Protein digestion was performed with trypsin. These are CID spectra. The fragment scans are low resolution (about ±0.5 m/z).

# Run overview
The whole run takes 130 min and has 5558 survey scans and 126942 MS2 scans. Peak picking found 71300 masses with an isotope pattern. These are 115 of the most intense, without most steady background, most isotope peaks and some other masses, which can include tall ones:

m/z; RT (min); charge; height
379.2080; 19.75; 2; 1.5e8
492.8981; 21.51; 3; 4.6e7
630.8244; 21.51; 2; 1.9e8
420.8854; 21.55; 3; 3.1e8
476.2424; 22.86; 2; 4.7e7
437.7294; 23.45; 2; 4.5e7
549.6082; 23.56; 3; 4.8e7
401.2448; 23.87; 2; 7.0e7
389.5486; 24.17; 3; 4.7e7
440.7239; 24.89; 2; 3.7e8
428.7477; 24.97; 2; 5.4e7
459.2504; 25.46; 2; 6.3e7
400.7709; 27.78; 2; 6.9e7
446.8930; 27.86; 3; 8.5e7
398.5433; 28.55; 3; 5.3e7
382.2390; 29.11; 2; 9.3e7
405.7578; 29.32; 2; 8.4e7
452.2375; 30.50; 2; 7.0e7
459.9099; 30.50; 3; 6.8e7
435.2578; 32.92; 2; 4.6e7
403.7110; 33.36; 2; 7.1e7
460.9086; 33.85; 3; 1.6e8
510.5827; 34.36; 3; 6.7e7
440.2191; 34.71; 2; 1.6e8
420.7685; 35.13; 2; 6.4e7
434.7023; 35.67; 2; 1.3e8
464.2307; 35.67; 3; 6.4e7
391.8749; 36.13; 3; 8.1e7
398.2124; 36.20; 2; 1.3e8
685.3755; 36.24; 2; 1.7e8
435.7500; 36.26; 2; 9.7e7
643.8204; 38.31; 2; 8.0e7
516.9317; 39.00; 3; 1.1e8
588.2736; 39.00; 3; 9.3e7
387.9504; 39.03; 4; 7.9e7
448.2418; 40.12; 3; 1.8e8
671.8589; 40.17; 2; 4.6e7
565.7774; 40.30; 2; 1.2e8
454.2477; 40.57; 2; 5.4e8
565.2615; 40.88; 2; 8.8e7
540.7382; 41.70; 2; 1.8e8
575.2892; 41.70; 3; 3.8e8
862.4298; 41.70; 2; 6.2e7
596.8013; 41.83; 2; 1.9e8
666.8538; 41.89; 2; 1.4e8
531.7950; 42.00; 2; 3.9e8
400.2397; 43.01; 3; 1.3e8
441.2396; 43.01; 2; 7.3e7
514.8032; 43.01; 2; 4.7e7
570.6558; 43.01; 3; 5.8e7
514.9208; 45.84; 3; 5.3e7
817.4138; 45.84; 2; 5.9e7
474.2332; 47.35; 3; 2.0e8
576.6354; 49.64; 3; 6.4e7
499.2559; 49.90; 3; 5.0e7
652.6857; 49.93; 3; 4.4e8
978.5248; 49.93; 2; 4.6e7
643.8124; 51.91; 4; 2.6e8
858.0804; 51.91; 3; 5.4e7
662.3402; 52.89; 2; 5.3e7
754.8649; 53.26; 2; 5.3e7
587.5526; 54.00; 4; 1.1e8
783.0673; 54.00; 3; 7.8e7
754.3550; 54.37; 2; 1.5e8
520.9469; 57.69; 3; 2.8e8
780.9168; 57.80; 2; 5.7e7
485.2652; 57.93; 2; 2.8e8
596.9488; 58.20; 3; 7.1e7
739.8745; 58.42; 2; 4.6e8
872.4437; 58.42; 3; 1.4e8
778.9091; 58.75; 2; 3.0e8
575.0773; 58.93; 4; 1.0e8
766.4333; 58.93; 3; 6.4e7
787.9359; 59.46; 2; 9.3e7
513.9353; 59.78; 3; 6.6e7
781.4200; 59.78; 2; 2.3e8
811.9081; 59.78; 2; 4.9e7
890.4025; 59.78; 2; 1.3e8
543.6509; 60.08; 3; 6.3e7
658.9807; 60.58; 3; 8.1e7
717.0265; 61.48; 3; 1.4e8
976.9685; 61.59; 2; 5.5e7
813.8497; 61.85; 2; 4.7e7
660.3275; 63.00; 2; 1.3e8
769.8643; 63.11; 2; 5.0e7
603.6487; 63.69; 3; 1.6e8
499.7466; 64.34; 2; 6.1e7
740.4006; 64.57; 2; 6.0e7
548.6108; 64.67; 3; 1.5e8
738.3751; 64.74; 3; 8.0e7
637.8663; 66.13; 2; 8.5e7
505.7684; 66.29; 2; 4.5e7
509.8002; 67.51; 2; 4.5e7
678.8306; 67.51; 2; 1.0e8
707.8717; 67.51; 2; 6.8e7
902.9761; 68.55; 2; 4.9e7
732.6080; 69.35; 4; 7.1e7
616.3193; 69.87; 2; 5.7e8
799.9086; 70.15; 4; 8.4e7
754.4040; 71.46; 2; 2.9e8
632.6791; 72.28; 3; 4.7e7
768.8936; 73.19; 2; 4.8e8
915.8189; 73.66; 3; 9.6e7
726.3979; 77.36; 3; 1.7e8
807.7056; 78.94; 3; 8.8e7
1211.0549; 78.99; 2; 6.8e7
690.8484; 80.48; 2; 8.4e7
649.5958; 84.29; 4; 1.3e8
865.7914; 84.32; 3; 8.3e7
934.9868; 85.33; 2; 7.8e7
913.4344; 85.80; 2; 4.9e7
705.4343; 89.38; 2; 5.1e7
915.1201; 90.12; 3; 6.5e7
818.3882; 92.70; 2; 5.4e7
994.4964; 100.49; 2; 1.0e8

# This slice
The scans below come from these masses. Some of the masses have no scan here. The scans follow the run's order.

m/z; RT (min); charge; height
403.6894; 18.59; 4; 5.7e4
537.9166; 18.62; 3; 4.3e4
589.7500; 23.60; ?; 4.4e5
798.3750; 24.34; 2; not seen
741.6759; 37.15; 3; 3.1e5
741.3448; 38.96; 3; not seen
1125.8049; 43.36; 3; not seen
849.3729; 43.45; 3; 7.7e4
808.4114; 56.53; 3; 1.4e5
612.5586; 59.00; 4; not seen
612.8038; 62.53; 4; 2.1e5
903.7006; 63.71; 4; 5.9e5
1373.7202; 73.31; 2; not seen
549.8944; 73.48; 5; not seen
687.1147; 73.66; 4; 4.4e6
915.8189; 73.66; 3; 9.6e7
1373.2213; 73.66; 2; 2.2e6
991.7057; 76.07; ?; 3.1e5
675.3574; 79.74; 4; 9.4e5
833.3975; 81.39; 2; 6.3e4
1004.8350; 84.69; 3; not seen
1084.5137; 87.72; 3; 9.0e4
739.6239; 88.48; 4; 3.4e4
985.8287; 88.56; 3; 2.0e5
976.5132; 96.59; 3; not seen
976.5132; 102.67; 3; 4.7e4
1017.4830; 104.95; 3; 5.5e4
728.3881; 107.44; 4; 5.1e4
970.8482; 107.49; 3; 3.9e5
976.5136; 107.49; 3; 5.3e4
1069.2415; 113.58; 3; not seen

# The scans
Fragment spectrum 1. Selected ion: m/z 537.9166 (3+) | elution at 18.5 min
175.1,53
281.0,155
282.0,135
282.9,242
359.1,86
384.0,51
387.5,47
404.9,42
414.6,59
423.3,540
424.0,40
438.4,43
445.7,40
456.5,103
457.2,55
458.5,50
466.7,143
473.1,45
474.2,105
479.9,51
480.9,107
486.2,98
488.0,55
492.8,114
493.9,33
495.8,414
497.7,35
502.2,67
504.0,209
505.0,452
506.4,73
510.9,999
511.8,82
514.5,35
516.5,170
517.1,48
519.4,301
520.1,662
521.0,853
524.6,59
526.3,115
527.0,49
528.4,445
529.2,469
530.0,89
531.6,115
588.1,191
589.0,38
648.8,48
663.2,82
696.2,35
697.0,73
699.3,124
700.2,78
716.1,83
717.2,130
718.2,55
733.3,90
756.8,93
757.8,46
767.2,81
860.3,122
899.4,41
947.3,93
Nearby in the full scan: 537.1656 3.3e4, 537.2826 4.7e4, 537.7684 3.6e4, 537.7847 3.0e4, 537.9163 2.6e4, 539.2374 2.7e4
Fragment annotation: y5 696.2; y6 767.2; y11++ 648.8; y12++ 699.3; y12+++ 466.7; y13++ 756.8; y13+++ 505.0; b8++ 423.3; b13++ 733.3; b10-H2O++ 530.0
Top hit: VDTHIHAAAC(cam)M(ox)NQK [highly likely, 90%]

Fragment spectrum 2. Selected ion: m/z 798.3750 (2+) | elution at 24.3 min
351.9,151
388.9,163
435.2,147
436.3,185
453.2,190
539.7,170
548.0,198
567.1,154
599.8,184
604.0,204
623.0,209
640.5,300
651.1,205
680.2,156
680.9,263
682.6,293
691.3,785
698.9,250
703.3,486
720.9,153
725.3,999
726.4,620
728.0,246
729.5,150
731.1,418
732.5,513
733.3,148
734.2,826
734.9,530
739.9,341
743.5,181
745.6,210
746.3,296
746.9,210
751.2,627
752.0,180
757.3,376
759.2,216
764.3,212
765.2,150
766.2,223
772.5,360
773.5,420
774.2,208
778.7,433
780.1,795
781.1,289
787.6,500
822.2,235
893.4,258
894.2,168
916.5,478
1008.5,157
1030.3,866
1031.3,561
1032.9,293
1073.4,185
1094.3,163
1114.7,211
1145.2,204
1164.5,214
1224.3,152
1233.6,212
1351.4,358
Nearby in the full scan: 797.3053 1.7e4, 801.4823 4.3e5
Relative to scan 1, the neutral mass is about 15.99 Da lighter. Moved by the same mass, divided by the ion's charge: that scan's b13++ to 725.3, y5 to 680.2, y6 to 751.2, y12++ to 691.3.
Fragment annotation: y5 680.2; y6 751.2; y7 822.2; y8 893.4; y9 1030.3; y12++ 691.3; b4 453.2; b6 703.3; b7 774.2; b9 916.5; b13++ 725.3; b4-H2O 435.2; y8 13C 894.2; y9 13C 1031.3
Top hit: VDTHIHAAAC(cam)MNQK [almost certain, 99%]

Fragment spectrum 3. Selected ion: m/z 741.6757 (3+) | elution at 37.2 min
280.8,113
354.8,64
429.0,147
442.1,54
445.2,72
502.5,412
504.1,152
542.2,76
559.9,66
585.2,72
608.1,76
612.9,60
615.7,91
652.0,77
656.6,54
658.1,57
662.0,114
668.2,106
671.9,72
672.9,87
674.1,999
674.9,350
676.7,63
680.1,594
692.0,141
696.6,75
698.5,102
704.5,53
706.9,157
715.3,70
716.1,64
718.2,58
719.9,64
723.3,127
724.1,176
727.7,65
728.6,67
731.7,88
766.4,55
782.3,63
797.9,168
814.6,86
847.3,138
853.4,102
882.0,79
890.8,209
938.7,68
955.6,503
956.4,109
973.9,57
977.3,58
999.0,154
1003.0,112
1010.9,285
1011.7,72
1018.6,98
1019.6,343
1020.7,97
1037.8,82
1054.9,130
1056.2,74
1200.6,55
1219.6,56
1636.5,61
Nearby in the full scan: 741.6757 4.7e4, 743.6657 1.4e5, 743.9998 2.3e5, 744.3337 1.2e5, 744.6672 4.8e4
Fragment annotation: y11++ 674.1; y12++ 731.7; y14++ 847.3; y15++ 890.8; y16++ 955.6; y17++ 1019.6; y17+++ 680.1; y18++ 1054.9; b4 442.1; b9 977.3; b12++ 668.2; b17++ 973.9; y15-H2O++ 882.0; y17-NH3++ or y17-H2O++ 1010.9
Top hit: LAQESTMDTENDKQQLNEK at M+1 [highly likely, 90%]

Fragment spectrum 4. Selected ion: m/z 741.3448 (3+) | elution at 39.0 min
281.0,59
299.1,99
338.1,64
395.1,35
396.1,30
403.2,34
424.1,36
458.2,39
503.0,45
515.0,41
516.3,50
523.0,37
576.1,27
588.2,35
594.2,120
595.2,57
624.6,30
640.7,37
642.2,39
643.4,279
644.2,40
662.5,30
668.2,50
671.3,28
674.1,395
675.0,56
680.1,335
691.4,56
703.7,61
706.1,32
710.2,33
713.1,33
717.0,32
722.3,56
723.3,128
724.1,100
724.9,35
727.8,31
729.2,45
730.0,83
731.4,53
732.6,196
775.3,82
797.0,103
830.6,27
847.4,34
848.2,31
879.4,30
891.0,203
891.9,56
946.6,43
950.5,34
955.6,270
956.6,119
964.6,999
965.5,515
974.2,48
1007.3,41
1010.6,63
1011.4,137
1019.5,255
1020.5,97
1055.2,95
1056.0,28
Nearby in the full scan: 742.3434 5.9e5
Fragment annotation: y11++ 674.1; y12++ 731.4; y13++ 797.0; y14++ 847.4; y15++ 891.0; y16++ 955.6; y17++ 1019.5; y17+++ 680.1; y18++ 1055.2; b13++ 732.6; b17++ 974.2
Top hit: LAQESTMDTENDKQQLNEK [almost certain, 99%]

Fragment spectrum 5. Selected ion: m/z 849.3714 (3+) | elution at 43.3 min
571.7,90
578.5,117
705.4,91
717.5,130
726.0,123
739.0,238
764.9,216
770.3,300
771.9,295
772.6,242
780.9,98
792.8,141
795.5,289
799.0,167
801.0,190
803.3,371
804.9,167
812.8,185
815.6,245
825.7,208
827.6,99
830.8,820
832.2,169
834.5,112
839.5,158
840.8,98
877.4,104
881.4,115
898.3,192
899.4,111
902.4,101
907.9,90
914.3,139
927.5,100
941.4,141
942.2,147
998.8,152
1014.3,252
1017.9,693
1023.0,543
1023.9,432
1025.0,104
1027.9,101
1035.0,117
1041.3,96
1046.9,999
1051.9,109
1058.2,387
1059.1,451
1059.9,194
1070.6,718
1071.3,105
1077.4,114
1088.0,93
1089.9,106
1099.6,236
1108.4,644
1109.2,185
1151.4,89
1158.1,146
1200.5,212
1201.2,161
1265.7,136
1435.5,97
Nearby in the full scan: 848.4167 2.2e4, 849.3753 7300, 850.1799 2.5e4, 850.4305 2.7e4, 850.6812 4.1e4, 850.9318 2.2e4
Fragment annotation: y13++ 877.4; y14++ 941.4; y15++ 1023.0; y16++ 1058.2; y17++ 1108.4; y19++ 1201.2; b16++ 914.3; b18-H2O++ 1046.9
Top hit: GSSVVAYEGQSWHDYC(cam)FHC(cam)KK at M+1 [about even, 55%] / GSSVVAYEGQ(deam)SWHDYC(cam)FHC(cam)KK [less likely, 30%]
The 1 Da shift has two readings: isotope or deamidation.

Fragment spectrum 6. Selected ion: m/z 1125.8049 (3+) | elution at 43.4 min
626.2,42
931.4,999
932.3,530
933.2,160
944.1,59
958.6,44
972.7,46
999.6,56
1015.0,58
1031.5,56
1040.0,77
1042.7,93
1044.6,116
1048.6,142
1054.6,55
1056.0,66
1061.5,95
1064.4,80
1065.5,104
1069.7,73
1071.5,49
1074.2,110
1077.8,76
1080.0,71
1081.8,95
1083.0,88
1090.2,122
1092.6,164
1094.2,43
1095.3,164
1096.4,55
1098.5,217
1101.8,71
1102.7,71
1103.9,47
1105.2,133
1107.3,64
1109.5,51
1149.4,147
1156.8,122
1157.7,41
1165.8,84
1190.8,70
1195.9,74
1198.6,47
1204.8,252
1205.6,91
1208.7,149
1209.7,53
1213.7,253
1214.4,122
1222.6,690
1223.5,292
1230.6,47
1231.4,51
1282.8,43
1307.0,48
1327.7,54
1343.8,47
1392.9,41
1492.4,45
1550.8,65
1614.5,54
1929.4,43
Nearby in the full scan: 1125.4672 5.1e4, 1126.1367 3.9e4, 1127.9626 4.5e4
Fragment annotation: y9 931.4; y10 1044.6; y12 1230.6; y21++ 1095.3; b11 1048.6; b19++ 958.6; b23++ 1165.8; b24++ 1222.6; y11-NH3 1098.5; y9 13C 932.3
Top hit: EAEGEGN(deam)TGSDHQSTELDGTQDAIPAGDESEAR at M+1 [more likely than not, 75%]

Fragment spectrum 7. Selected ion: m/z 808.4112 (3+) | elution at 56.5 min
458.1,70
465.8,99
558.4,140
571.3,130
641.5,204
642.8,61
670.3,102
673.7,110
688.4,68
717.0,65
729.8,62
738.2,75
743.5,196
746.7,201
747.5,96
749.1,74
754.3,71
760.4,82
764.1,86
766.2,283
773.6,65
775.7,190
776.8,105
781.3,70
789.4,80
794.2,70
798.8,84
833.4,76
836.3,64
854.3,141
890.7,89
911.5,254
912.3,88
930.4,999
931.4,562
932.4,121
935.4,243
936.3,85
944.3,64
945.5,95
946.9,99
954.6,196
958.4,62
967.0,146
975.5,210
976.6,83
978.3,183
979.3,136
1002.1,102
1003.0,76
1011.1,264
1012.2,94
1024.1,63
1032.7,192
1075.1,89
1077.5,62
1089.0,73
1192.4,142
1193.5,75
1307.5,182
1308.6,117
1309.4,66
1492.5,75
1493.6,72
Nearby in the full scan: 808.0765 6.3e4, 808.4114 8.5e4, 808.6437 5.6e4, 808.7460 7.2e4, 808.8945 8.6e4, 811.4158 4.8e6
Fragment annotation: y4 458.1; y5 571.3; y6 670.3; y7 833.4; y8 930.4; y8++ 465.8; y10++ 558.4; y15++ 890.7; y17++ 954.6; y19++ 1032.7; y20++ 1089.0; b10 1077.5; b11 1192.4; b12 1307.5; b14 1492.5; b14++ 746.7; b20++ 1075.1; b8-NH3 789.4; b9-H2O 944.3; y12++ or b13-H2O++ 673.7; y17-H2O++ or b9-NH3 945.5; y8 13C 931.4; b11 13C 1193.5; b12 13C 1308.6; b14 13C 1493.6
Top hit: MNLGVGAYRDDN(deam)GKPYVLPSVR at M+1 [highly likely, 90%]

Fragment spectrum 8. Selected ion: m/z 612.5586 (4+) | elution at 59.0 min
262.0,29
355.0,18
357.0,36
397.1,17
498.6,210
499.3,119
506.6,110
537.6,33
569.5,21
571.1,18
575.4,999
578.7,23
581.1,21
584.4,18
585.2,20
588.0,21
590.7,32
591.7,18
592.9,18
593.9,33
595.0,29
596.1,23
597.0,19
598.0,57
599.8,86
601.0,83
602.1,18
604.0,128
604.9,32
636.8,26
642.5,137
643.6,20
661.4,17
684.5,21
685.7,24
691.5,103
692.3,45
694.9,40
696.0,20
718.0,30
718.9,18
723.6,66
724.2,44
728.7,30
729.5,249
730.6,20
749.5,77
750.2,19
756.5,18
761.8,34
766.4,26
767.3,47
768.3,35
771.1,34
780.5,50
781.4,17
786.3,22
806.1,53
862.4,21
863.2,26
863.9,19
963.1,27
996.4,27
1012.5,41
Fragment annotation: y13++ 749.5; y17++ 963.1; y18+++ 691.5; y19+++ 729.5; b15++ 862.4; b15+++ 575.4
Top hit: FNNFSLNLNTNHGHILVDYSK [almost certain, 99%]

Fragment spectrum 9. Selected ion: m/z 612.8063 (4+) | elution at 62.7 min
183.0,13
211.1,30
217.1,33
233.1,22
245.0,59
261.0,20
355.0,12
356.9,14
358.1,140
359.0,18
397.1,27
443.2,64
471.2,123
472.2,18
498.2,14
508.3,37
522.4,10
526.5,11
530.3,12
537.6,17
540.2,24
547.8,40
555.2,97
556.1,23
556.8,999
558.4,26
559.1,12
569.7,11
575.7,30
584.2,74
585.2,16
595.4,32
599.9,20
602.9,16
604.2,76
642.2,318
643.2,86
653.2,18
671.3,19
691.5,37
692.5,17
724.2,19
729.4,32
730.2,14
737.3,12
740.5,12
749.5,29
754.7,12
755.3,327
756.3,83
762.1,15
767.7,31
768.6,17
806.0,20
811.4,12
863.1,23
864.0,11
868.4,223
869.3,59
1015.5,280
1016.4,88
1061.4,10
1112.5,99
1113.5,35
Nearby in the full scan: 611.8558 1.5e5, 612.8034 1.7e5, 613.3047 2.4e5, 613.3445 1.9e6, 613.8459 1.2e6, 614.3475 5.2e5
Fragment annotation: y3 397.1; y11++ 642.2; y13++ 749.5; y18+++ 691.5; y2-NH3 217.1; b2-NH3 245.0; b3-H2O 358.1; b3-H2O 13C 359.0
Top hit: FNNFSLNLNTNHGHILVDYSK at M+1 [about even, 45%] / FNN(deam)FSLNLNTNHGHILVDYSK [less likely, 5%] / FNNFSLN(deam)LNTNHGHILVDYSK [less likely, 5%]

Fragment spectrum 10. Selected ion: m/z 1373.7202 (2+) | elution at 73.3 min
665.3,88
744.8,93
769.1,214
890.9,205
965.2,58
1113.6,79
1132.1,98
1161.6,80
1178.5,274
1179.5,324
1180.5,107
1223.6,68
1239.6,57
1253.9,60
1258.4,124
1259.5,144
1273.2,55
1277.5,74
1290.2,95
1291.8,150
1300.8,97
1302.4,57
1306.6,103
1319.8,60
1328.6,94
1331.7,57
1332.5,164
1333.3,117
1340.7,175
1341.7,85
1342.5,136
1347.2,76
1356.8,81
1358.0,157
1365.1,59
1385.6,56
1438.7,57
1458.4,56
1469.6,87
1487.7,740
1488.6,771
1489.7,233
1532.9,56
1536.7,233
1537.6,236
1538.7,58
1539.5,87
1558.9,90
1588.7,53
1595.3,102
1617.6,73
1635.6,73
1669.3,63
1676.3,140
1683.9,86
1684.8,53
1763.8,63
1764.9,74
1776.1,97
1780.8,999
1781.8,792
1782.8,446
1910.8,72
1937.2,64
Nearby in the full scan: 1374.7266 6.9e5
Fragment annotation: y6 665.3; y10 1178.5; y11 1277.5; y13 1487.7; y13++ 744.8; y15 1683.9; y16 1780.8; y16++ 890.9; y23++ 1273.2; b9 965.2; b12 1258.4; y10-NH3 1161.6; y11-H2O 1259.5; y13-H2O 1469.6; y16-NH3 1763.8; y13 13C 1488.6; y15 13C 1684.8; y16-NH3 13C 1764.9; y16 13C 1781.8
Top hit: SLFSSAENEPPVPLVGNWRPPQPVK at M+1 [more likely than not, 80%]

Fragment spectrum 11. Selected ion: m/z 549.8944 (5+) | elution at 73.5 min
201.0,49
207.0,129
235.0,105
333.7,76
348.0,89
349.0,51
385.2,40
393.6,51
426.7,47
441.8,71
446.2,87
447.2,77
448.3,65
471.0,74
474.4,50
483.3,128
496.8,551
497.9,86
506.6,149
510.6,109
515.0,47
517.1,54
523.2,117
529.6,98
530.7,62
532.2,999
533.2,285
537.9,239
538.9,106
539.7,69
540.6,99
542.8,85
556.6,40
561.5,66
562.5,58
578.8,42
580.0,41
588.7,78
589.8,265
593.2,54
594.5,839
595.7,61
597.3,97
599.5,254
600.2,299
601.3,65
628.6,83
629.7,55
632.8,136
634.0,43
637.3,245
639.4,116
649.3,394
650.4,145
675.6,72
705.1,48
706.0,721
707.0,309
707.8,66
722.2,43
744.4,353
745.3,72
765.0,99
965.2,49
Fragment annotation: y10++ 589.8; y11++ 639.4; y13++ 744.4; y13+++ 496.8; y16+++ 594.5; b2 201.0; b3 348.0; b6 593.2; b7 722.2; b9++ 483.3
Top hit: SLFSSAENEPPVPLVGNWRPPQPVK [almost certain, 99%]

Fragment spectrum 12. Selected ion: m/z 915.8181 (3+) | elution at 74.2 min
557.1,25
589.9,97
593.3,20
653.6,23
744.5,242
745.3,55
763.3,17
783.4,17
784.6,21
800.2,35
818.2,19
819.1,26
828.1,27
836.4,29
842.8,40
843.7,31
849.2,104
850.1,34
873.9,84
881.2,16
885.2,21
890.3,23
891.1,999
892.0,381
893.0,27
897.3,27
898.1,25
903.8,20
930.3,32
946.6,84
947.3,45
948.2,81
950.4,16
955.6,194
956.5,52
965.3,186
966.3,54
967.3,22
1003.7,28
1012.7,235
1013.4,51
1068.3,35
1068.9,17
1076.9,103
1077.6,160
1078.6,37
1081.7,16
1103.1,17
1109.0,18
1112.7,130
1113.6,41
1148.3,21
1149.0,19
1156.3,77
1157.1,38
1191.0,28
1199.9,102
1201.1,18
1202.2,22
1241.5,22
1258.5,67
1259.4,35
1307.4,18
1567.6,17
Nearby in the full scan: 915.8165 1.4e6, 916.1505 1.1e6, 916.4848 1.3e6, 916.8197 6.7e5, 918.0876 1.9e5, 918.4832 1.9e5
Same neutral mass as scan 11, in a different charge state. Recurring here: that scan's b6, y10++ and y13++.
Fragment annotation: y10++ 589.9; y13++ 744.5; y16++ 891.1; y17++ 955.6; y18++ 1012.7; y19++ 1076.9; y20++ 1112.7; y21++ 1156.3; y22++ 1199.9; y23+++ 849.2; b6 593.3; b8 836.4; b9 965.3; b12 1258.5; b15++ 784.6; b22++ 1202.2; y17-H2O++ 946.6; b9-NH3 948.2; b9 13C 966.3; b12 13C 1259.4
Top hit: SLFSSAENEPPVPLVGNWRPPQPVK [highly likely, 90%]

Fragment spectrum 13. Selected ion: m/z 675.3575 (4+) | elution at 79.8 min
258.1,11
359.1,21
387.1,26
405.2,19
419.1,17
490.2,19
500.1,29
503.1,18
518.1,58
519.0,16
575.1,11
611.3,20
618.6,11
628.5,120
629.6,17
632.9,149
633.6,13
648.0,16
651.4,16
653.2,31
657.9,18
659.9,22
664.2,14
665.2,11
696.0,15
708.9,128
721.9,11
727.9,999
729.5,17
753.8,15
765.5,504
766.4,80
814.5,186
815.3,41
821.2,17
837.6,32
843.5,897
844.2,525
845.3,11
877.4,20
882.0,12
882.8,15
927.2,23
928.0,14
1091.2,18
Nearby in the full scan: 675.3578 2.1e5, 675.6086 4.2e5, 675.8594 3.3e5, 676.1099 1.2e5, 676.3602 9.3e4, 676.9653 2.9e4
Fragment annotation: y19+++ 708.9; y20+++ 727.9; y21+++ 765.5; y22+++ 814.5; y23+++ 843.5; b4-H2O 387.1
Top hit: AVSFIGN(deam)GVVIHLPGLFEEAEKNEK [more likely than not, 70%] / AVSFIGNGVVIHLPGLFEEAEKN(deam)EK [less likely, 20%]
These differ only in where the modification sits.

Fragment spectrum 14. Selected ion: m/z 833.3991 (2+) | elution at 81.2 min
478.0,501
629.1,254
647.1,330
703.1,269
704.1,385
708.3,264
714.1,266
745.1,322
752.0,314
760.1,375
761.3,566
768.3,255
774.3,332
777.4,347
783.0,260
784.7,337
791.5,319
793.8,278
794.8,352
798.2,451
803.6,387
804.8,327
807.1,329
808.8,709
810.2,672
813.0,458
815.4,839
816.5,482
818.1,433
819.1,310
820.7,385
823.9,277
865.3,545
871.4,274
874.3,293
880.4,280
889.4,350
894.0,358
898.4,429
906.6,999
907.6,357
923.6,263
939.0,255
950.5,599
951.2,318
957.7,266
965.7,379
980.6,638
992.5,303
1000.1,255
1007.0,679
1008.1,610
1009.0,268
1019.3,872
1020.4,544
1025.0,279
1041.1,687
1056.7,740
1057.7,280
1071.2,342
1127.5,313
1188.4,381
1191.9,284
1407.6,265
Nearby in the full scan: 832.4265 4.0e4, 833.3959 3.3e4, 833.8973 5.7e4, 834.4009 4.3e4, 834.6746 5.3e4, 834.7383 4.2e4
Fragment annotation: y4 478.0; y7 777.4; y9 1019.3; y14++ 783.0; b6 647.1; b8 889.4; b11 1188.4; b6-H2O 629.1; b8-H2O 871.4; y9 13C 1020.4
Top hit: TSDETLLEDAIEVCK [about even, 60%]

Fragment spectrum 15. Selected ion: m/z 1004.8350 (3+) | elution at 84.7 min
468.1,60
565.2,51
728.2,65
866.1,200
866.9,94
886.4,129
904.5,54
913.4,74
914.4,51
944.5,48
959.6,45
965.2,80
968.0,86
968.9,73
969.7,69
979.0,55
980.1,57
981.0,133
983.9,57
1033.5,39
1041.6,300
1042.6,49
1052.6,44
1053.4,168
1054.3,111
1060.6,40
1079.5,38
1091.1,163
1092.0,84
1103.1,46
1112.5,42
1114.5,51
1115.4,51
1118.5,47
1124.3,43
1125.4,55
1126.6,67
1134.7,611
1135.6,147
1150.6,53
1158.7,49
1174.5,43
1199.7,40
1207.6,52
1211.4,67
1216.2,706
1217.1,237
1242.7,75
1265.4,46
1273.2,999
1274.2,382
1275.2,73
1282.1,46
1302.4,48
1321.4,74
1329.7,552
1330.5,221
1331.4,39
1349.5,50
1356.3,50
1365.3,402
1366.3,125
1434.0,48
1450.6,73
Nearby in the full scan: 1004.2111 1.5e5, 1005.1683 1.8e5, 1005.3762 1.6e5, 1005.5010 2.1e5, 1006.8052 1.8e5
Fragment annotation: y9 1053.4; y15++ 886.4; y16++ 968.0; y17++ 1041.6; y18++ 1091.1; y19++ 1134.7; y20++ 1216.2; y22++ 1329.7; y23++ 1365.3; b17++ 981.0; b25++ 1434.0; b10-H2O 1060.6; y21++ or b22++ 1273.2; y9 13C 1054.3
Top hit: LGLALNYSVFYYEIQNAPEQAC(cam)HLAK [almost certain, 99%]

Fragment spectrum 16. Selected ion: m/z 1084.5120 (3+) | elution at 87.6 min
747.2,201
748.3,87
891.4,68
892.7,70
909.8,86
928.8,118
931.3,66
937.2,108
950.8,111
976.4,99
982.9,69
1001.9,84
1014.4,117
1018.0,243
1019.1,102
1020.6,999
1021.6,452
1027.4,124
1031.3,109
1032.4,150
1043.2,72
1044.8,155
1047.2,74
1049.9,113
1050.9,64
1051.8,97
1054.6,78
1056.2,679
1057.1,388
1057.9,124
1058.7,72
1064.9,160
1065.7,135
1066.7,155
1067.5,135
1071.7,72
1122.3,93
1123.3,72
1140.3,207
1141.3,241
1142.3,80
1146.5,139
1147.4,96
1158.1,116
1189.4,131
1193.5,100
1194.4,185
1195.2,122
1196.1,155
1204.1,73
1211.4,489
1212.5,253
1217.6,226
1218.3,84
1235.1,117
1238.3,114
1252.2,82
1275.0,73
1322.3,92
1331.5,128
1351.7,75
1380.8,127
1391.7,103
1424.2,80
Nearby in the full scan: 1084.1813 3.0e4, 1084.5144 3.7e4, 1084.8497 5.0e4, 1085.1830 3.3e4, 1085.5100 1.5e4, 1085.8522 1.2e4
Fragment annotation: y7 747.2; y11 1031.3; y12 1146.5; y13 1217.6; y20++ 1020.6; y21++ 1056.2; b9 1027.4; b10 1140.3; b11 1211.4; b23++ 1196.1; y11-NH3 1014.4; b10-H2O 1122.3; b11-NH3 or y23++ 1194.4; y7 13C 748.3; y12 13C 1147.4; b11 13C 1212.5
Top hit: MNEDTGTDYLAPWQLAQVADGGGIGVVEESK at M+1 [more likely than not, 70%] / MNEDTGTDYLAPWQ(deam)LAQVADGGGIGVVEESK [less likely, 5%] / MNEDTGTDYLAPWQLAQ(deam)VADGGGIGVVEESK [less likely, 5%]

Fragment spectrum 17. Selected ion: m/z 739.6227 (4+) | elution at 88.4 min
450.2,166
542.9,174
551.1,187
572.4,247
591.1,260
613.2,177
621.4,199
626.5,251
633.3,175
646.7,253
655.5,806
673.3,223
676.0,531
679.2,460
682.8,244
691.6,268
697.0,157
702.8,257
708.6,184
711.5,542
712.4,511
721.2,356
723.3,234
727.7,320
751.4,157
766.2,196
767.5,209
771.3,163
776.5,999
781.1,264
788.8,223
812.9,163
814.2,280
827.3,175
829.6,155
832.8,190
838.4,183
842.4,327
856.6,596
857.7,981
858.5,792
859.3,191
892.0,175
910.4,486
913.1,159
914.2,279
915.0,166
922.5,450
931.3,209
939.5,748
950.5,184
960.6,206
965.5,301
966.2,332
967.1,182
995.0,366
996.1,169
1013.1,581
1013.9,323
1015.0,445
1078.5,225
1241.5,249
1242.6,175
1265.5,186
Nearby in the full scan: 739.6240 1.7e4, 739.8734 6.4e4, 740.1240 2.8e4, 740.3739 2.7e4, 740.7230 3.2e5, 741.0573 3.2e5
Relative to scan 15, the neutral mass is about 57.02 Da lighter. Moved by the same mass, divided by the ion's charge: scan 15's y15++ to 857.7, y16++ to 939.5, y17++ to 1013.1.
Fragment annotation: y12++ 655.5; y14++ 776.5; y15++ 857.7; y16++ 939.5; y17++ 1013.1; y17+++ 676.0; b10 1078.5; b11 1241.5; b13++ or y14-H2O++ 767.5; b11 13C 1242.6
Top hit: LGLALNYSVFYYEIQNAPEQACHLAK [highly likely, 90%]

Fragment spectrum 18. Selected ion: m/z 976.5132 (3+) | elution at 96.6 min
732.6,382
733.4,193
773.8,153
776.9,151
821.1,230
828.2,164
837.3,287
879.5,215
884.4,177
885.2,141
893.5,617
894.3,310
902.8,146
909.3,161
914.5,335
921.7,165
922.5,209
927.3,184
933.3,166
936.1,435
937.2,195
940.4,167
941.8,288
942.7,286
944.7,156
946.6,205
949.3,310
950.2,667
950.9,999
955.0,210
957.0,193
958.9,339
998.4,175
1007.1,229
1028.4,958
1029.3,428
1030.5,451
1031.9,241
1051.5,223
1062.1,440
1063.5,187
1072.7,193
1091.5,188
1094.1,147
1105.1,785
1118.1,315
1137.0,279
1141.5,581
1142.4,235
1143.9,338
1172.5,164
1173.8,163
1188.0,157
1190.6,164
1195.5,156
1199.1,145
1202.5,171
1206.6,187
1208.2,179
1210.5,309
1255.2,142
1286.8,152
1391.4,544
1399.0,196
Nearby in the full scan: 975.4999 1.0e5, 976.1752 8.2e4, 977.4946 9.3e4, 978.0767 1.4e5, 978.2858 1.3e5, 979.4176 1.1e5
Fragment annotation: y8 914.5; y10 1028.4; y11 1141.5; y23++ 1286.8; b8 940.4; b15++ 893.5; b16++ 950.2; b18++ 1007.1; b22++ 1210.5; b8-H2O 922.5; y10 13C 1029.3; y11 13C 1142.4
Top hit: IQLINNMLDKVNEM(ox)IIGGGMAFTFLK at M+1 [about even, 60%]

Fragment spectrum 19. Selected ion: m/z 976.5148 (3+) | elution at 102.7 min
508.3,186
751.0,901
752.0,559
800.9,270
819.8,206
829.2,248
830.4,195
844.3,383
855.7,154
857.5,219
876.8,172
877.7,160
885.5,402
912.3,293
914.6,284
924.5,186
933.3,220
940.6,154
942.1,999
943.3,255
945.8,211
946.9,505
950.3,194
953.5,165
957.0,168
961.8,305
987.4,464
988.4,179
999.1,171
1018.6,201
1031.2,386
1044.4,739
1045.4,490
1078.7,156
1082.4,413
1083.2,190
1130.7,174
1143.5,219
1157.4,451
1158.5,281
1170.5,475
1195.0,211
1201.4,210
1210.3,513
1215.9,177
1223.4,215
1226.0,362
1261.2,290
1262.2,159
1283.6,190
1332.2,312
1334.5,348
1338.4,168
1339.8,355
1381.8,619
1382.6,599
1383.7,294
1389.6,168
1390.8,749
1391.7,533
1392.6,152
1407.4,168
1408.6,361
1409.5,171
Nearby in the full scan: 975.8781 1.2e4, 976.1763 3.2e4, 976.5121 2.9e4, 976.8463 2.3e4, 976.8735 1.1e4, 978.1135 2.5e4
Fragment annotation: y4 508.3; y9 987.4; y10 1044.4; y11 1157.4; y25++ 1407.4; b8 940.6; b14++ 829.2; b15++ 885.5; b16++ 942.1; b18++ 999.1; b22++ 1210.3; b24++ 1334.5; b25++ 1390.8; b14-H2O++ 819.8; b19-H2O++ 1018.6; y8-H2O or a8 912.3; y9 13C 988.4; y10 13C 1045.4; y11 13C 1158.5
Top hit: IQLINNMLDKVNEMIIGGGM(ox)AFTFLK at M+1 [about even, 50%]

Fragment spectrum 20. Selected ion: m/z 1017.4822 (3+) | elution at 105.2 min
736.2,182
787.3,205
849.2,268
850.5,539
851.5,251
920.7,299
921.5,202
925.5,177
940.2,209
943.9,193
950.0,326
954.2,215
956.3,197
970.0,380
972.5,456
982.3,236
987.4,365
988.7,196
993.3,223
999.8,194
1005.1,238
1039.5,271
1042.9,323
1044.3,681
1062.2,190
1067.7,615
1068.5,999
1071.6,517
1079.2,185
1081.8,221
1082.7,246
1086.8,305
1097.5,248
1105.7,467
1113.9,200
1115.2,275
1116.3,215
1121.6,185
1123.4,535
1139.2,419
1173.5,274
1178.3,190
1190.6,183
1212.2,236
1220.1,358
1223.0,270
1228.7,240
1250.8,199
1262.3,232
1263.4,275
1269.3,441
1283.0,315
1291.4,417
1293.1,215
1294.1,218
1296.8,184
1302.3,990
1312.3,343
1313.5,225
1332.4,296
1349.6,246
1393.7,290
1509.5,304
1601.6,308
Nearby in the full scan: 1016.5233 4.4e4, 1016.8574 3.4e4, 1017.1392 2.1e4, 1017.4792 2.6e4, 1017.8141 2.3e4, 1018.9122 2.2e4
Fragment annotation: y8 972.5; y9 1071.6; y23++ 1283.0; b12 1349.6; b19++ 1039.5; b22++ 1220.1; b10-H2O 1173.5
Top hit: NEELDAMMKEASGPINFTVFLTMFGEK at M+1 [less likely, 35%]

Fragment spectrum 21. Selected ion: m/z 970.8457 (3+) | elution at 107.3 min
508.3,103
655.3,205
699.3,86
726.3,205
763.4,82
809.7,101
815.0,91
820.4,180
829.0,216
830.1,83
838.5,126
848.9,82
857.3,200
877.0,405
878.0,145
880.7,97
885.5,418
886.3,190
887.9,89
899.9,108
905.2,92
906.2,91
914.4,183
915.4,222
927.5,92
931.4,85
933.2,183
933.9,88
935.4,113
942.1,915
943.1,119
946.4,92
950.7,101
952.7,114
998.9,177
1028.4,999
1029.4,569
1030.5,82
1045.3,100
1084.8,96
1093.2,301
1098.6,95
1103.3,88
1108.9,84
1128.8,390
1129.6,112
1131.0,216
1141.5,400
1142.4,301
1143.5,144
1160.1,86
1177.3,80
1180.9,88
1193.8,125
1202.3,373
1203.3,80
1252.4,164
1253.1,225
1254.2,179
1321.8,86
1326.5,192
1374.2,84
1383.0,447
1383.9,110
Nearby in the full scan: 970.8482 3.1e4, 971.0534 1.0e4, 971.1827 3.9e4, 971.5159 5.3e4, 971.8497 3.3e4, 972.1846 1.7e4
Fragment annotation: y4 508.3; y5 655.3; y6 726.3; y7 857.3; y8 914.4; y10 1028.4; y11 1141.5; b13++ 763.4; b14++ 829.0; b15++ 885.5; b16++ 942.1; b18++ 998.9; b20++ 1093.2; b21++ 1128.8; b22++ 1202.3; b25++ 1383.0; y15++ or y22+++ 815.0; y10 13C 1029.4; y11 13C 1142.4
Top hit: IQLINNMLDKVNEMIIGGGMAFTFLK [almost certain, 99%]

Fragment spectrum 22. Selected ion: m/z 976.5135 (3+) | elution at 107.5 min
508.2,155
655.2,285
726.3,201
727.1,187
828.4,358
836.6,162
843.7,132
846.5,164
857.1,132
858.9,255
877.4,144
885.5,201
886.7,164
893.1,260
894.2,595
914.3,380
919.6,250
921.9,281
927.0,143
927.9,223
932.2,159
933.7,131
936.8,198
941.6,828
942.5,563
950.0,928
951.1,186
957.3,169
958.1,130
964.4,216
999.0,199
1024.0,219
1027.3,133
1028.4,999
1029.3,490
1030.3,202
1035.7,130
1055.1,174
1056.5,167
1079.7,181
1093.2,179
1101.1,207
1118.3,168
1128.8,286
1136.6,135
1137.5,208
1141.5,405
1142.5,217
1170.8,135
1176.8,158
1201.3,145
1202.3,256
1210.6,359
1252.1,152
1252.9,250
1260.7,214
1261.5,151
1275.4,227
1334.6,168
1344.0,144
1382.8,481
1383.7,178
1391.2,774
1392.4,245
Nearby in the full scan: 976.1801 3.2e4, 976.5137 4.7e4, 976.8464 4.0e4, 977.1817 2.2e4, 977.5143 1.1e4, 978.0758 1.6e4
Compared with scan 21, the neutral mass is about 17.00 Da heavier. The peaks in common include scan 21's y4, y5, y6, y8, y10 and y11. Moved by the same mass, divided by the ion's charge: scan 21's b15++ to 894.2, b22++ to 1210.6, b25++ to 1391.2.
Fragment annotation: y4 508.2; y5 655.2; y6 726.3; y8 914.3; y10 1028.4; y11 1141.5; y17++ 936.8; b7 828.4; b9 1056.5; b15++ 894.2; b22++ 1210.6; b25++ 1391.2; b16-H2O++ or b8 941.6; y10 13C 1029.3; y11 13C 1142.5
Top hit: IQ(deam)LINNMLDKVNEM(ox)IIGGGMAFTFLK [highly likely, 85%]

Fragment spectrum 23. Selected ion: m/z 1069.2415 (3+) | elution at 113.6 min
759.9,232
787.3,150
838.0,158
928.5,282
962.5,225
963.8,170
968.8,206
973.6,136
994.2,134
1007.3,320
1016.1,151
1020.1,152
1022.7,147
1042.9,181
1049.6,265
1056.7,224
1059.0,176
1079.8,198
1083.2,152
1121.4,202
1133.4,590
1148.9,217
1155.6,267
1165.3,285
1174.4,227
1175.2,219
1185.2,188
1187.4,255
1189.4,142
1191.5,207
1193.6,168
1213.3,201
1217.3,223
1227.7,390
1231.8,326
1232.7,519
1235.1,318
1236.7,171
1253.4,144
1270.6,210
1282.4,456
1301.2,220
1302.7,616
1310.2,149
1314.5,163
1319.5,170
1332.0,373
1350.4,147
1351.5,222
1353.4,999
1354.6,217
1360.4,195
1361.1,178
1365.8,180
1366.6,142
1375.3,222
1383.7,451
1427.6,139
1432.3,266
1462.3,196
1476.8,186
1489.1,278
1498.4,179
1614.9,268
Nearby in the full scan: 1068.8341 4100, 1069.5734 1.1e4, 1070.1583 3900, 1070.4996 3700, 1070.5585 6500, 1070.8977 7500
Fragment annotation: no ion series assigned
Top hit: not identified

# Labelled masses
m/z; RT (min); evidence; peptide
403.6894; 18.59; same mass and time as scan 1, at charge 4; VDTHIHAAAC(cam)M(ox)NQK
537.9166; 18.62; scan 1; VDTHIHAAAC(cam)M(ox)NQK
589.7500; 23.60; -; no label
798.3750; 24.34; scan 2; VDTHIHAAAC(cam)MNQK
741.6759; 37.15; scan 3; LAQESTMDTENDKQQLNEK at M+1
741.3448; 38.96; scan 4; LAQESTMDTENDKQQLNEK
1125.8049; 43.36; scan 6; EAEGEGN(deam)TGSDHQSTELDGTQDAIPAGDESEAR at M+1 (uncertain)
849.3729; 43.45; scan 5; GSSVVAYEGQSWHDYC(cam)FHC(cam)KK at M+1 (uncertain)
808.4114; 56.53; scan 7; MNLGVGAYRDDN(deam)GKPYVLPSVR at M+1
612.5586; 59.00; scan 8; FNNFSLNLNTNHGHILVDYSK
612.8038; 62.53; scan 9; FNNFSLNLNTNHGHILVDYSK at M+1 (only a guess)
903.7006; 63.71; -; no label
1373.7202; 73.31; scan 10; SLFSSAENEPPVPLVGNWRPPQPVK at M+1 (uncertain)
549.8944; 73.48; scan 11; SLFSSAENEPPVPLVGNWRPPQPVK
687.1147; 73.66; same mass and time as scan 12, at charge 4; SLFSSAENEPPVPLVGNWRPPQPVK
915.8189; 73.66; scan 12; SLFSSAENEPPVPLVGNWRPPQPVK
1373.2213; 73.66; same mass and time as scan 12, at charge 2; SLFSSAENEPPVPLVGNWRPPQPVK
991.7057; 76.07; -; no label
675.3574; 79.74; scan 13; AVSFIGN(deam)GVVIHLPGLFEEAEKNEK (site uncertain)
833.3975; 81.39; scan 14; TSDETLLEDAIEVCK (uncertain)
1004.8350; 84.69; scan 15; LGLALNYSVFYYEIQNAPEQAC(cam)HLAK
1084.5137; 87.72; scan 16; MNEDTGTDYLAPWQLAQVADGGGIGVVEESK at M+1 (modification uncertain)
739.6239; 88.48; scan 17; LGLALNYSVFYYEIQNAPEQACHLAK
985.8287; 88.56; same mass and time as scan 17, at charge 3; LGLALNYSVFYYEIQNAPEQACHLAK
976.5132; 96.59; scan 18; IQLINNMLDKVNEM(ox)IIGGGMAFTFLK at M+1 (uncertain)
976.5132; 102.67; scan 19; IQLINNMLDKVNEMIIGGGM(ox)AFTFLK at M+1 (only a guess)
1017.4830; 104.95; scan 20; NEELDAMMKEASGPINFTVFLTMFGEK at M+1 (only a guess)
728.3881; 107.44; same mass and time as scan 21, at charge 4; IQLINNMLDKVNEMIIGGGMAFTFLK
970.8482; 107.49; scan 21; IQLINNMLDKVNEMIIGGGMAFTFLK
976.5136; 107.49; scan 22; IQ(deam)LINNMLDKVNEM(ox)IIGGGMAFTFLK
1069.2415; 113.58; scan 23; no label